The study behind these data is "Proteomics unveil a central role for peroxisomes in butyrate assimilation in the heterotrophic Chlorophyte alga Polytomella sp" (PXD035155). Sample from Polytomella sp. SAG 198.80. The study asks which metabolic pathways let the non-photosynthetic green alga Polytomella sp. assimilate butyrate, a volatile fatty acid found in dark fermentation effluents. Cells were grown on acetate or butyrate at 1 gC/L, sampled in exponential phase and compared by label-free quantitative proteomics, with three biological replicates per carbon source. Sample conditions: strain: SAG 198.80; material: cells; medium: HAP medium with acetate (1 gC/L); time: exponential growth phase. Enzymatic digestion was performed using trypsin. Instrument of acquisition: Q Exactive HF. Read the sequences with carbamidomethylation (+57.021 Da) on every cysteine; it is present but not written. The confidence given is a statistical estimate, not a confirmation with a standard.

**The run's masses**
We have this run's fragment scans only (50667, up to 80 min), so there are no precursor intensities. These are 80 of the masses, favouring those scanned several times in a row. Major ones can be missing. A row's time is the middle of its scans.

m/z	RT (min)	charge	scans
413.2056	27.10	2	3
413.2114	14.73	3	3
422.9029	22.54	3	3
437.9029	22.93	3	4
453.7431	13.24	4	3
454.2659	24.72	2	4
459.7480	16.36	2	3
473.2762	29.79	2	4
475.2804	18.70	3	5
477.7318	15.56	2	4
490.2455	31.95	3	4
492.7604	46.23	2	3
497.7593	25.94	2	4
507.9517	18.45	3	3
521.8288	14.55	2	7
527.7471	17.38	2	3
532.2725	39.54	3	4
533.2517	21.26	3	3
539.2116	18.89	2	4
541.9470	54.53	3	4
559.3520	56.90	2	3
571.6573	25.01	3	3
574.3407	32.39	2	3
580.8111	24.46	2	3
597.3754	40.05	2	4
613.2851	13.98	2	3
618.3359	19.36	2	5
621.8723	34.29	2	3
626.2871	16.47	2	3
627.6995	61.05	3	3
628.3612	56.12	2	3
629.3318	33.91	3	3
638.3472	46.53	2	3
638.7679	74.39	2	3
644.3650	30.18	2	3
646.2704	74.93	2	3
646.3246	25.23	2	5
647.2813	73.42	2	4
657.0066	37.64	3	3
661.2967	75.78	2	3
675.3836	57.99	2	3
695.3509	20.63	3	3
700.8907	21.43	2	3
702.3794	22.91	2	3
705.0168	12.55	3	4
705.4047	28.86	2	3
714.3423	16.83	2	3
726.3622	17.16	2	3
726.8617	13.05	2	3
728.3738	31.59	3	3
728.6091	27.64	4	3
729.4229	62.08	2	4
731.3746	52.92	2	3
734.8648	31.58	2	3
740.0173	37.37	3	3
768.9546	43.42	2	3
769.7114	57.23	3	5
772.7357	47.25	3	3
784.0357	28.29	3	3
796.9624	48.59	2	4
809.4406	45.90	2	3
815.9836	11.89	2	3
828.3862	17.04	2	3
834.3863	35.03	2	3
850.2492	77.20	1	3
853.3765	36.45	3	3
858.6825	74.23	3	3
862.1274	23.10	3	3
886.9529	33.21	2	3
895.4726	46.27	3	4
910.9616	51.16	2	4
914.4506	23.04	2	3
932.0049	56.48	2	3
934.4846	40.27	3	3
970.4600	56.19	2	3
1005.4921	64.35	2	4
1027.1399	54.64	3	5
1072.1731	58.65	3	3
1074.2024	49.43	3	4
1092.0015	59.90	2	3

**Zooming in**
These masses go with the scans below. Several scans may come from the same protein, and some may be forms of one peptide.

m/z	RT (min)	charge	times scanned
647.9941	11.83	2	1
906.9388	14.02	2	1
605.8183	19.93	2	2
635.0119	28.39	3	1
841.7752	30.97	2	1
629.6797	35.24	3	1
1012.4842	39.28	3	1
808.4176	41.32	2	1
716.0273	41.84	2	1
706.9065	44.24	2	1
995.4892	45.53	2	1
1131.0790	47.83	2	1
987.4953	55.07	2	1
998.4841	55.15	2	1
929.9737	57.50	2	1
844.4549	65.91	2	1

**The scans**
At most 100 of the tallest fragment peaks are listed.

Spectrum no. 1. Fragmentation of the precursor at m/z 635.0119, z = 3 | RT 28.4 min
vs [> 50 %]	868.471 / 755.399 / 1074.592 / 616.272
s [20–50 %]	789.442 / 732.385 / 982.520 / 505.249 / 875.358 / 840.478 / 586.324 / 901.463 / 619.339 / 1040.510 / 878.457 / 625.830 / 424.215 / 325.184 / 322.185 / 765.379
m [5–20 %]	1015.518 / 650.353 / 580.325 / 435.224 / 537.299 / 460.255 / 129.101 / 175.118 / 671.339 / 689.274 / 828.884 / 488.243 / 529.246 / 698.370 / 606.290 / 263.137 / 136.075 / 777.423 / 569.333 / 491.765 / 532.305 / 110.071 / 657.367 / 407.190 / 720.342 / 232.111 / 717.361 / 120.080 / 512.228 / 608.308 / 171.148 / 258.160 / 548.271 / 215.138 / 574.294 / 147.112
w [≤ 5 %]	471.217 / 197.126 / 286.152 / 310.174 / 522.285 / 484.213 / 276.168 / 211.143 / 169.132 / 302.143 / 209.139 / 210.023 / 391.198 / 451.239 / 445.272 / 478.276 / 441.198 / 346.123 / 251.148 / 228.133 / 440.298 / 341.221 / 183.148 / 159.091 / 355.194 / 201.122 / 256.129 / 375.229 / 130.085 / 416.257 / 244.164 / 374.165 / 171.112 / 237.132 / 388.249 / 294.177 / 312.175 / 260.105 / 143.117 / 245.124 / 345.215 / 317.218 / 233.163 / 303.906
Peak assignments: 129.10 -> y1-H2O, 130.09 -> y1-NH3, 147.11 -> y1, 276.17 -> b5-H2O++, 310.17 -> y7++, 317.22 -> y3, 341.22 -> b3, 388.25 -> y4, 440.30 -> b4, 445.27 -> y5, 532.31 -> y6, 569.33 -> b5, 619.34 -> y7, 698.37 -> b6, 732.39 -> y15++, 755.40 -> b7, 789.44 -> y9, 868.47 -> b8, 1015.52 -> b9
Match: RLAVEEGLM(+15.99)VGISSGAAVK
Match confidence: confident

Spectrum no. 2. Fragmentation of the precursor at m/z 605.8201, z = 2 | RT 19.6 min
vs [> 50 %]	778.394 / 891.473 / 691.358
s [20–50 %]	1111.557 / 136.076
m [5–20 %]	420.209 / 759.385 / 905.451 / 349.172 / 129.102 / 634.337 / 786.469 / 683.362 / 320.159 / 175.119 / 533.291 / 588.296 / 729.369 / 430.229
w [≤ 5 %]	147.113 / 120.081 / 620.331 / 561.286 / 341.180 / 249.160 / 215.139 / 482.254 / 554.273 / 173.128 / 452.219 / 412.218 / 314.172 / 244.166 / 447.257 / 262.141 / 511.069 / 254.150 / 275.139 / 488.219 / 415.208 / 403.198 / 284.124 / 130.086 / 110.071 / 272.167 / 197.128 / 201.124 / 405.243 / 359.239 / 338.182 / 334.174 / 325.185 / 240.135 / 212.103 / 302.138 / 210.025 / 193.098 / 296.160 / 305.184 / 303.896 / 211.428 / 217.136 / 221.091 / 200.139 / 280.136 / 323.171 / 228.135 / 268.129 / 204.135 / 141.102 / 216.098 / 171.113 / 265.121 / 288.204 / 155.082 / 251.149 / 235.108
Peak assignments: 129.10 -> a2, 130.09 -> y1-NH3, 136.08 -> Y immonium, 147.11 -> y1, 173.13 -> internal LS-CO, 193.10 -> internal GY-CO, 197.13 -> internal TI-H2O, 201.12 -> internal LS, 215.14 -> internal TI, 221.09 -> internal GY, 262.14 -> y2, 320.16 -> b3, 334.17 -> internal GYL, 349.17 -> y3, 420.21 -> y4, 533.29 -> y5, 634.34 -> y6, 691.36 -> y7, 778.39 -> y8, 891.47 -> y9, 1111.56 -> y11
Match: VGYLSGTIASDK
Match confidence: confident

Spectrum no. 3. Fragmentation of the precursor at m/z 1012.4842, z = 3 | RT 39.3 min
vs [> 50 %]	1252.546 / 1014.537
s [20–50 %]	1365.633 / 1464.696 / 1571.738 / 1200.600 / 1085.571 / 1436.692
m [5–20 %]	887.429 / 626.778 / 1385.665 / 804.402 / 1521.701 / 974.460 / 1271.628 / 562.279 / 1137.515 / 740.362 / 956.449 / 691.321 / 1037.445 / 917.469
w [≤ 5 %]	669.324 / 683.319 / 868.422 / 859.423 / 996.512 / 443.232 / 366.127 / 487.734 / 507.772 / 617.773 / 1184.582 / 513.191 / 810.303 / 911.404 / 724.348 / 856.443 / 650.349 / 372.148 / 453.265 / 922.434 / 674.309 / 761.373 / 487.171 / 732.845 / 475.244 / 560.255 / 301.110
Peak assignments: 301.11 -> internal GEN, 366.13 -> internal SYD, 372.15 -> internal GENA, 443.23 -> b4, 453.27 -> internal PLLE, 475.24 -> y4, 487.73 -> b9++, 507.77 -> y9++, 513.19 -> internal FSYD, 560.26 -> b10-H2O++, 562.28 -> y5, 617.77 -> b11-H2O++, 626.78 -> b11++, 669.32 -> b6, 674.31 -> b12-H2O++, 683.32 -> b12++, 691.32 -> y6, 740.36 -> b7, 804.40 -> y7, 887.43 -> b8, 956.45 -> b9-H2O, 974.46 -> b9, 1014.54 -> y9, 1085.57 -> y10, 1137.52 -> b10, 1200.60 -> y11, 1252.55 -> b11, 1271.63 -> y12, 1365.63 -> b12, 1464.70 -> b13, 1571.74 -> y15
Match: SQARPEAFSYDLVGENADAPLLESQAEK
Match confidence: confident

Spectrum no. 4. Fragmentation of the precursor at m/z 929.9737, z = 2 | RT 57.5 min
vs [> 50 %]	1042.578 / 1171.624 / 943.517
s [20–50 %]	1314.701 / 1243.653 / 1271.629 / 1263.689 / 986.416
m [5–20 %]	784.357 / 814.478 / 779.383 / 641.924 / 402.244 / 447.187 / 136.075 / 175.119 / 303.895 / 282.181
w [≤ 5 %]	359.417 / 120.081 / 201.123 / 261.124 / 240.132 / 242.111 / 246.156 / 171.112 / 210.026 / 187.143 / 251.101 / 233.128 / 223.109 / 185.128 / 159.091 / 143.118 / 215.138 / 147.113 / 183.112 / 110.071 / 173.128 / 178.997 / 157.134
Peak assignments: 157.13 -> internal AL-CO, 175.12 -> y1, 185.13 -> internal AL, 187.14 -> a2, 215.14 -> b2, 402.24 -> y3, 814.48 -> y7, 943.52 -> y8, 1042.58 -> y9, 1171.62 -> y10
Match: ITDTDAAEVEALIDNLR
Match confidence: probable

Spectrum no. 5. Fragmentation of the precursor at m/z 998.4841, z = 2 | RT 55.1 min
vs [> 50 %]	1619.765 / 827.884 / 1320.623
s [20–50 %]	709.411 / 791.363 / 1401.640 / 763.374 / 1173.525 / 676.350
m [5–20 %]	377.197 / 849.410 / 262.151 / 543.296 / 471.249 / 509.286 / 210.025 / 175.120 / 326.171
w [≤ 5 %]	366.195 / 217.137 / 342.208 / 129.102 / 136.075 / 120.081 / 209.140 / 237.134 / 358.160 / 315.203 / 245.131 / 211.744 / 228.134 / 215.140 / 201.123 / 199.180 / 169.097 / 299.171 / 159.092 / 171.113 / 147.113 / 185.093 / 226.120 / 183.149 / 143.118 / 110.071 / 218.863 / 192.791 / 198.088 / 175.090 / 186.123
Peak assignments: none
Match: no peptide assigned

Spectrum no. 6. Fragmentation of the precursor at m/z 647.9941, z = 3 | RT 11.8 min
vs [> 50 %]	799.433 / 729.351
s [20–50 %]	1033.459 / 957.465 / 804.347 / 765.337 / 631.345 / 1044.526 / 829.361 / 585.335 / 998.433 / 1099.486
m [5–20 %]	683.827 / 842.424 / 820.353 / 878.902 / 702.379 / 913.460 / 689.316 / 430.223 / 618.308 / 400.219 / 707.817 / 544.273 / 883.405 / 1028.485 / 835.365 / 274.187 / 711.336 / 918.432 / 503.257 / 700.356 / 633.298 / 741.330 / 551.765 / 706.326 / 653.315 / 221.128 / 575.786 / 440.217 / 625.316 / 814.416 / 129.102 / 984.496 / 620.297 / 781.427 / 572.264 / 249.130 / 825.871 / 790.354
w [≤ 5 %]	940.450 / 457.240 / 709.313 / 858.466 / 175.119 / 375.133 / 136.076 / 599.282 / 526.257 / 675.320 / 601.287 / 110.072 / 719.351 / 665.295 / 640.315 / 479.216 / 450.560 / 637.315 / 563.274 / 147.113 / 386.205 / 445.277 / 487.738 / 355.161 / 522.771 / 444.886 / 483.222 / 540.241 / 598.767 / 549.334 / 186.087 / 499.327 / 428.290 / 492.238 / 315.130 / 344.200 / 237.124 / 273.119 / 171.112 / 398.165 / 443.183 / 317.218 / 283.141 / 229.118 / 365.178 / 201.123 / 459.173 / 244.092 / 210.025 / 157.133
Peak assignments: 129.10 -> y1-H2O, 147.11 -> y1, 273.12 -> internal SGQ, 283.14 -> internal ANP, 315.13 -> internal GEQ, 317.22 -> y3, 355.16 -> internal PAGE, 365.18 -> b8++, 386.21 -> b4, 398.17 -> internal DANP, 400.22 -> y8++, 440.22 -> b5-NH3, 445.28 -> y4, 457.24 -> b5, 483.22 -> internal PAGEQ, 526.26 -> b6-H2O, 540.24 -> internal PAGEQG, 544.27 -> b6, 601.29 -> b7, 620.30 -> b13++, 631.35 -> y6, 675.32 -> b15-H2O++, 702.38 -> y7, 711.34 -> b8-H2O, 729.35 -> b8, 781.43 -> y8-H2O, 799.43 -> y8, 842.42 -> b9, 913.46 -> y9, 940.45 -> b10-NH3, 957.47 -> b10, 984.50 -> y10, 1028.49 -> b11
Match: KAADASGQIDANPAGEQGLK picked at isotope +1
Match confidence: confident

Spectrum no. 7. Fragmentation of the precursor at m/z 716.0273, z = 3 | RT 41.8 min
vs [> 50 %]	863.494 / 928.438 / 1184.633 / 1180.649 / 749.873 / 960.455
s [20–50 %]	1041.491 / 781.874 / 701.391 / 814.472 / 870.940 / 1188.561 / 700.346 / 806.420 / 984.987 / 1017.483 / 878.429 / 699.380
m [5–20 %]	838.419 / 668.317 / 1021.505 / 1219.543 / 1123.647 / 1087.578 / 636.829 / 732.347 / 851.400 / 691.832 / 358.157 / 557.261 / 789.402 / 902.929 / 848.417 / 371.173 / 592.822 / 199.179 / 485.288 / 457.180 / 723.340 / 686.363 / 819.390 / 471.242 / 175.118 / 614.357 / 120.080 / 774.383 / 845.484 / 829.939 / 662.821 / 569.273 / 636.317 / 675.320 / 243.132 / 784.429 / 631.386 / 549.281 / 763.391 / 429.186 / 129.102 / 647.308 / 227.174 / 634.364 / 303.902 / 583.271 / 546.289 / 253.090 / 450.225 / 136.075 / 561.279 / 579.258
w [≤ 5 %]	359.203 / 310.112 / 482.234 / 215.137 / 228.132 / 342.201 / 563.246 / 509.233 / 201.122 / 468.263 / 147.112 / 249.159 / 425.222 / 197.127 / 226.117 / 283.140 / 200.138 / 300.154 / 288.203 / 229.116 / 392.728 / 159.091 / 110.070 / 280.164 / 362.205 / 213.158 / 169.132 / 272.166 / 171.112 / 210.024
Peak assignments: 175.12 -> y1, 199.18 -> a2, 227.17 -> b2, 342.20 -> b3, 471.24 -> b4, 482.23 -> y8++, 485.29 -> y4-CH4SO, 583.27 -> y10++, 636.32 -> y12-CH4SO++, 668.32 -> y12++, 700.35 -> y13-CH4SO++, 723.34 -> y13-H2O++, 732.35 -> y13++, 781.87 -> y14++, 806.42 -> y15-CH4SO++, 838.42 -> y15++, 870.94 -> y16-CH4SO++, 902.93 -> y16++, 960.46 -> y17++, 1219.54 -> y11-NH3
Match: ILDEIVQVASDDAIDM(+15.99)ARR
Match confidence: confident

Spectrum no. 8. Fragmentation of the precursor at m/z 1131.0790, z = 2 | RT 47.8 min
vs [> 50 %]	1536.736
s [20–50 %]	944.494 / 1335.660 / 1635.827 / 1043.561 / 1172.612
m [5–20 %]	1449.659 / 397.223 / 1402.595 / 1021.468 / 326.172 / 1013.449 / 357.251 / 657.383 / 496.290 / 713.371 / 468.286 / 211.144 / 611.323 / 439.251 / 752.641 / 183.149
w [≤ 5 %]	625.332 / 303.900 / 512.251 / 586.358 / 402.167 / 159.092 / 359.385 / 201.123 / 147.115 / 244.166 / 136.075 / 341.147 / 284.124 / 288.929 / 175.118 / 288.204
Peak assignments: 136.08 -> Y immonium, 147.12 -> y1, 159.09 -> W immonium, 183.15 -> internal IP-CO, 201.12 -> a2, 211.14 -> internal IP, 326.17 -> b3, 357.25 -> y3, 397.22 -> internal PIW, 439.25 -> b4, 468.29 -> y4-NH3, 496.29 -> internal PIWV, 586.36 -> y5, 625.33 -> b5, 657.38 -> y6, 944.49 -> y9, 1043.56 -> y10, 1172.61 -> y11, 1335.66 -> y12, 1536.74 -> y14, 1635.83 -> y15
Match: DIPIWVSNYEVGTEATQPIK picked at isotope +1
Match confidence: confident

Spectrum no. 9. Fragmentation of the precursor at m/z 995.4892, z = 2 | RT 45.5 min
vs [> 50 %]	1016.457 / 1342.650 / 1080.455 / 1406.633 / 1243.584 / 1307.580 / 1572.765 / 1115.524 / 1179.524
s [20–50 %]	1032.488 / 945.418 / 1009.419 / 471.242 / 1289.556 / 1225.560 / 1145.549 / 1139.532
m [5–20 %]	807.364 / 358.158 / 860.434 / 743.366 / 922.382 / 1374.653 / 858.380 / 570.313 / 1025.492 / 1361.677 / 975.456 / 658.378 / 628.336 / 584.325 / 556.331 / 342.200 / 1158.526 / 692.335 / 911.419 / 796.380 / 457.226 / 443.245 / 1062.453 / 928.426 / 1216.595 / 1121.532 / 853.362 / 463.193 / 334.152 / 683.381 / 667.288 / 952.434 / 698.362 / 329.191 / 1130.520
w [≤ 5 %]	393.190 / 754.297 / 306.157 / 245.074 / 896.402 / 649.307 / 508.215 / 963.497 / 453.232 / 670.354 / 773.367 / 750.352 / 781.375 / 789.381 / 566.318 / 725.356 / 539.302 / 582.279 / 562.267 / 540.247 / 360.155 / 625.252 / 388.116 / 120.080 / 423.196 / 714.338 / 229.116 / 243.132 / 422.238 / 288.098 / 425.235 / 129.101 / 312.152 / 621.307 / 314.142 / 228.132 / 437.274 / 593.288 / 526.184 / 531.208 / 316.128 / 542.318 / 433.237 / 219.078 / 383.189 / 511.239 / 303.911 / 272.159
Peak assignments: 329.19 -> y3-CH4SO, 342.20 -> b3, 358.16 -> internal LDE, 393.19 -> y3, 443.25 -> a4, 453.23 -> b4-H2O, 457.23 -> internal DEIV, 471.24 -> b4, 508.22 -> y4, 556.33 -> a5, 566.32 -> b5-H2O, 584.33 -> b5, 628.34 -> y6-CH4SO, 692.34 -> y6, 743.37 -> y7-CH4SO, 807.36 -> y7, 922.38 -> y8, 945.42 -> y9-CH4SO, 1009.42 -> y9, 1016.46 -> y10-CH4SO, 1062.45 -> y10-H2O, 1080.46 -> y10, 1115.52 -> y11-CH4SO, 1179.52 -> y11, 1243.58 -> y12-CH4SO, 1307.58 -> y12, 1342.65 -> y13-CH4SO
Match: ILDEIVQVASDDAIDM(+15.99)AR
Match confidence: confident

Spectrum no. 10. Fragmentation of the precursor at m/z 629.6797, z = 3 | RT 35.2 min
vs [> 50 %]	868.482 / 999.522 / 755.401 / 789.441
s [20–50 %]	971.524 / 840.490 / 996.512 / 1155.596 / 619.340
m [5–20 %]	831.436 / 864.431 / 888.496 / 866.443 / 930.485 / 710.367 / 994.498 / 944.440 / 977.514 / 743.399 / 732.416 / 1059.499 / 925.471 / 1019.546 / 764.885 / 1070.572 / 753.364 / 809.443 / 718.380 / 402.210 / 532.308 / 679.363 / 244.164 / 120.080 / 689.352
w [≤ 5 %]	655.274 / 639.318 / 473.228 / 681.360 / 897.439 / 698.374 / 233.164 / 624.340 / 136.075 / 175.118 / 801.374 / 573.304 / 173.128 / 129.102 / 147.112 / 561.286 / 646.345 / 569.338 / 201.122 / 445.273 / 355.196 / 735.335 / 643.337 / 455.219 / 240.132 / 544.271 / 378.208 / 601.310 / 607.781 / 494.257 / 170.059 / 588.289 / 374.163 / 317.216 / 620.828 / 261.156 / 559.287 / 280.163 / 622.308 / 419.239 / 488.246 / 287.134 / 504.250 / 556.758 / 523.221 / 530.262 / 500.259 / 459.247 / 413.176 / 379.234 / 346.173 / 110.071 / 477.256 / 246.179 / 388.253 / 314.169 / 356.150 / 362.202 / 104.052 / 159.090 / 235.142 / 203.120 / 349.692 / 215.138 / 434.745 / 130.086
Relative to scan 1, the neutral mass is about 16.00 Da lighter. The peaks in common include scan 1's b8, y1, y3, y4, y5, y6, y7 and y9. Moved by the same mass: that scan's b9 to 999.52.
Peak assignments: 104.05 -> M immonium, 129.10 -> y1-H2O, 130.09 -> y1-NH3, 147.11 -> y1, 173.13 -> internal IS-CO, 201.12 -> internal IS, 246.18 -> y2, 287.13 -> internal SGAA, 317.22 -> y3, 349.69 -> b6++, 378.21 -> b7++, 388.25 -> y4, 434.75 -> b8++, 445.27 -> y5, 500.26 -> b9++, 532.31 -> y6, 569.34 -> b5, 619.34 -> y7, 681.36 -> b6-NH3, 698.37 -> b6, 732.42 -> y8, 755.40 -> b7, 789.44 -> y9, 840.49 -> a8, 868.48 -> b8, 888.50 -> y10, 971.52 -> a9, 999.52 -> b9, 1019.55 -> y11, 1155.60 -> b11
Match: RLAVEEGLMVGISSGAAVK
Match confidence: confident

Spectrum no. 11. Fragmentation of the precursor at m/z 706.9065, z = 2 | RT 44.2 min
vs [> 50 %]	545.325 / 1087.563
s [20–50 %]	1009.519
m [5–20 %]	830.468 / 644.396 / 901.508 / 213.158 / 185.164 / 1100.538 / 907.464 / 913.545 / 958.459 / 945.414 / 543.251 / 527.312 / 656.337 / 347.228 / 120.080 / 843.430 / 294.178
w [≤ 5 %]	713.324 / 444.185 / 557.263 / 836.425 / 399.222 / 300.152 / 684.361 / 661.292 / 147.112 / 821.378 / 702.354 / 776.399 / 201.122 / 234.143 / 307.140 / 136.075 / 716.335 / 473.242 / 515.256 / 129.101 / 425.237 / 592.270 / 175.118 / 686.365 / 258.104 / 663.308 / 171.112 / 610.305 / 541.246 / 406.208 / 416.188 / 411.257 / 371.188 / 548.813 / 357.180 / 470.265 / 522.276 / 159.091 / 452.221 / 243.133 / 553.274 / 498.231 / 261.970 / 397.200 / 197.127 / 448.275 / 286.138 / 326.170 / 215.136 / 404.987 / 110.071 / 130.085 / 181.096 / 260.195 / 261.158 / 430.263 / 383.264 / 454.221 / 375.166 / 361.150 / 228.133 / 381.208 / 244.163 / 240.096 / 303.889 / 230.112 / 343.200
Peak assignments: 129.10 -> y1-H2O, 130.09 -> y1-NH3, 147.11 -> y1, 159.09 -> W immonium, 171.11 -> internal IG, 185.16 -> a2, 197.13 -> internal VP, 201.12 -> internal IS, 213.16 -> b2, 215.14 -> internal TI, 234.14 -> y2, 300.15 -> internal IGE, 347.23 -> y3, 371.19 -> internal IGEA, 383.26 -> b4, 399.22 -> internal PTIS, 411.26 -> internal VPTI, 430.26 -> y4-H2O, 444.19 -> internal GEAW, 448.28 -> y4, 527.31 -> y5-H2O, 545.33 -> y5, 644.40 -> y6, 830.47 -> y7, 901.51 -> y8, 1087.56 -> y10
Match: VLIGEAWVPTISK
Match confidence: confident

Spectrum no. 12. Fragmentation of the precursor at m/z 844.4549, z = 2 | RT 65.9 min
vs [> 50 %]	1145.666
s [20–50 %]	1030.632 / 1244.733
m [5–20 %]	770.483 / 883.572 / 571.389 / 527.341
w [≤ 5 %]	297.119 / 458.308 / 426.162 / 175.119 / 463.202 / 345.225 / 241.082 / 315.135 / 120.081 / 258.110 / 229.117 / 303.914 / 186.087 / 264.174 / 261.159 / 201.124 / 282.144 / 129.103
Peak assignments: 120.08 -> F immonium, 175.12 -> y1, 201.12 -> a2, 229.12 -> b2, 261.16 -> internal LF, 282.14 -> b3-H2O, 345.23 -> y3, 458.31 -> y4, 1145.67 -> y10
Match: DLAQDQLFLADLAVR
Match confidence: possible

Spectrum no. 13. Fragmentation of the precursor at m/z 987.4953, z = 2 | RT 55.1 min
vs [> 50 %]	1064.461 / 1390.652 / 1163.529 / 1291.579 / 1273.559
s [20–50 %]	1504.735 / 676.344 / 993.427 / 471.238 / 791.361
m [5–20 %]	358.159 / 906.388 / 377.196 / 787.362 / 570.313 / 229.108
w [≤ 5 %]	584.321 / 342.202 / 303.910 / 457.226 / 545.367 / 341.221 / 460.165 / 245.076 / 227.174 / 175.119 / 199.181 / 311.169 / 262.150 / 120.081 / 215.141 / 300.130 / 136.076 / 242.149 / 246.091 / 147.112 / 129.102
Compared with scan 9, the neutral mass is about 15.99 Da lighter. Shared peaks include that scan's b3, b4 and b5. Shifted by that mass: scan 9's y3 to 377.20, y6 to 676.34, y7 to 791.36, y8 to 906.39, y9 to 993.43.
Peak assignments: 175.12 -> y1, 199.18 -> a2, 227.17 -> b2, 245.08 -> internal DE, 342.20 -> b3, 358.16 -> internal LDE, 377.20 -> y3, 457.23 -> internal DEIV, 471.24 -> b4, 584.32 -> b5, 676.34 -> y6, 791.36 -> y7, 906.39 -> y8, 993.43 -> y9, 1064.46 -> y10, 1163.53 -> y11, 1273.56 -> y12-H2O, 1291.58 -> y12, 1390.65 -> y13
Match: ILDEIVQVASDDAIDMAR
Match confidence: confident

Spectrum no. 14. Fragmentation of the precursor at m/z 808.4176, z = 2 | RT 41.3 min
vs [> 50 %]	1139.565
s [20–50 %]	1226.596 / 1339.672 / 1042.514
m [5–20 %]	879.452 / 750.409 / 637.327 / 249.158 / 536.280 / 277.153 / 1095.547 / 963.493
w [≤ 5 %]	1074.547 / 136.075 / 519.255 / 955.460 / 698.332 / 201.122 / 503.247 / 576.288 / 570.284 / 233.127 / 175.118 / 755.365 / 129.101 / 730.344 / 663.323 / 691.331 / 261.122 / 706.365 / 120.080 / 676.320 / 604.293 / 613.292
Peak assignments: 136.08 -> Y immonium, 175.12 -> y1, 201.12 -> internal LS, 233.13 -> internal PY-CO, 249.16 -> a2, 261.12 -> internal PY, 277.15 -> b2, 503.25 -> internal PYEL, 519.26 -> y4-NH3, 536.28 -> y4, 570.28 -> y9++, 604.29 -> internal PYELT, 637.33 -> y5, 750.41 -> y6, 879.45 -> y7, 1042.51 -> y8, 1139.57 -> y9, 1226.60 -> y10, 1339.67 -> y11
Match: LYLSPYELTPTYR
Match confidence: confident

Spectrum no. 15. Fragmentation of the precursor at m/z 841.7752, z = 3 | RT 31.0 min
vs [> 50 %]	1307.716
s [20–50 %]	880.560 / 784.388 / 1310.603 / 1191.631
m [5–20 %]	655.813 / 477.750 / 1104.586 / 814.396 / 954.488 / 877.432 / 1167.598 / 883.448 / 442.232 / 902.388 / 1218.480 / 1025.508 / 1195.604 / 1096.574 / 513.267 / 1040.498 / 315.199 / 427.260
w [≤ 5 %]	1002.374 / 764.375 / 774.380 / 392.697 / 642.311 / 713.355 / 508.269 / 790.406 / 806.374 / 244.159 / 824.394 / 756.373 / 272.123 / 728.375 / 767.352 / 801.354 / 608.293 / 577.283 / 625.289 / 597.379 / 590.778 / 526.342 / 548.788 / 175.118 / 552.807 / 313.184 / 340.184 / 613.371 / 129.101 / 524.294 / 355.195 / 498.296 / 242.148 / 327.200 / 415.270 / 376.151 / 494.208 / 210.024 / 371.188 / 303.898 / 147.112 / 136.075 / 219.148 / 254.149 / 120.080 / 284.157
Peak assignments: 129.10 -> y1-H2O, 136.08 -> Y immonium, 147.11 -> y1, 242.15 -> internal AAV, 313.18 -> internal AAVA, 315.20 -> y3, 355.20 -> internal SGPI, 371.19 -> internal QEL, 392.70 -> b7++, 442.23 -> b8++, 477.75 -> b9++, 513.27 -> b10++, 524.29 -> y10++, 548.79 -> b11++, 552.81 -> y11++, 613.37 -> y6, 625.29 -> b5-NH3, 642.31 -> b5, 713.36 -> b6, 767.35 -> b7-NH3, 784.39 -> b7, 877.43 -> b18-H2O++, 883.45 -> b8, 954.49 -> b9, 1025.51 -> b10, 1096.57 -> b11, 1104.59 -> y11, 1167.60 -> b12, 1191.63 -> y12
Match: RQELDAAVAAAAYSGPISHNLAPAK picked at isotope +2
Match confidence: confident

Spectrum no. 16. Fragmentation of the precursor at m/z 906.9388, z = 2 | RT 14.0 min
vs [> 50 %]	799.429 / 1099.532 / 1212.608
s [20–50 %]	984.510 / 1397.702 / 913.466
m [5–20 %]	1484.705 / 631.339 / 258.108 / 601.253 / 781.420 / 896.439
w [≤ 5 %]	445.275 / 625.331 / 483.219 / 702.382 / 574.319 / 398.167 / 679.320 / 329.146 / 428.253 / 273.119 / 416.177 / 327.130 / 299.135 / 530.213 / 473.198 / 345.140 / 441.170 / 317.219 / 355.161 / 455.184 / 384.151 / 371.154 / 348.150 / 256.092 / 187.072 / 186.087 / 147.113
Peak assignments: 147.11 -> y1, 186.09 -> internal GQ, 187.07 -> internal AD, 258.11 -> b3, 273.12 -> internal SGQ, 317.22 -> y3, 329.15 -> b4, 345.14 -> internal ADAS, 355.16 -> internal PAGE, 398.17 -> b5-H2O, 416.18 -> b5, 428.25 -> y4-NH3, 445.28 -> y4, 455.18 -> b6-H2O, 473.20 -> b6, 483.22 -> internal PAGEQ, 574.32 -> y5, 601.25 -> b7, 631.34 -> y6, 702.38 -> y7, 781.42 -> y8-H2O, 799.43 -> y8, 896.44 -> y9-NH3, 913.47 -> y9, 984.51 -> y10, 1099.53 -> y11, 1212.61 -> y12, 1397.70 -> y14
Match: AADASGQIDANPAGEQGLK
Match confidence: confident

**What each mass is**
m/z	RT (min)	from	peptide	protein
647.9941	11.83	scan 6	KAADASGQIDANPAGEQGLK picked at isotope +1	Uncharacterized protein (A0A7S0UQN2)
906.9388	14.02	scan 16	AADASGQIDANPAGEQGLK	Uncharacterized protein (A0A7S0UQN2)
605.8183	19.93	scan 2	VGYLSGTIASDK	V-type proton ATPase subunit a (A0A7S0VDC6)
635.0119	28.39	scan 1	RLAVEEGLM(+15.99)VGISSGAAVK	Cysteine synthase (A6XGU8)
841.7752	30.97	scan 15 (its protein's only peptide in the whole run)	RQELDAAVAAAAYSGPISHNLAPAK picked at isotope +2	Uncharacterized protein (A0A7S0UV34) (rests on one peptide)
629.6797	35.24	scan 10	RLAVEEGLMVGISSGAAVK	Cysteine synthase (A6XGU8)
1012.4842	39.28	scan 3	SQARPEAFSYDLVGENADAPLLESQAEK	V-type proton ATPase subunit a (A0A7S0VDC6)
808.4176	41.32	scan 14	LYLSPYELTPTYR	Uncharacterized protein (A0A7S0UQN2)
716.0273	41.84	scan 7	ILDEIVQVASDDAIDM(+15.99)ARR	Cysteine synthase (A6XGU8)
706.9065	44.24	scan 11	VLIGEAWVPTISK	V-type proton ATPase subunit a (A0A7S0VDC6)
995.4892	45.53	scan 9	ILDEIVQVASDDAIDM(+15.99)AR	Cysteine synthase (A6XGU8)
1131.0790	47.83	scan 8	DIPIWVSNYEVGTEATQPIK picked at isotope +1	Uncharacterized protein (A0A7S0UQN2)
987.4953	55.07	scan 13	ILDEIVQVASDDAIDMAR	Cysteine synthase (A6XGU8)
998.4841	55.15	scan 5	unlabelled	-
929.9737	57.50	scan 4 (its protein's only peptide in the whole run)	ITDTDAAEVEALIDNLR	Uncharacterized protein (A0A7S0YBV2) (rests on one peptide)
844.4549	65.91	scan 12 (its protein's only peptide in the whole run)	DLAQDQLFLADLAVR (only a guess)	Cyclic nucleotide-binding domain-containing protein (A0A7S0YIW3), if the peptide is right (rests on one peptide)

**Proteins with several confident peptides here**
- Scans 1, 7, 9, 10 and 13: 3 peptides of Cysteine synthase (A6XGU8, Polytomella parva). These scans cover residues 13-49 of its 96 residues.
- Scans 2, 3 and 11: 3 peptides of V-type proton ATPase subunit a (PPAR00522_LOCUS18692, A0A7S0VDC6, Polytomella parva). These scans cover residues 157-184, 188-199 and 337-349 of its 868 residues.
- Scans 6, 8, 14 and 16: 4 peptides of Uncharacterized protein (PPAR00522_LOCUS756, A0A7S0UQN2, Polytomella parva). These scans cover residues 151-170, 255-267 and 302-321 of its 325 residues.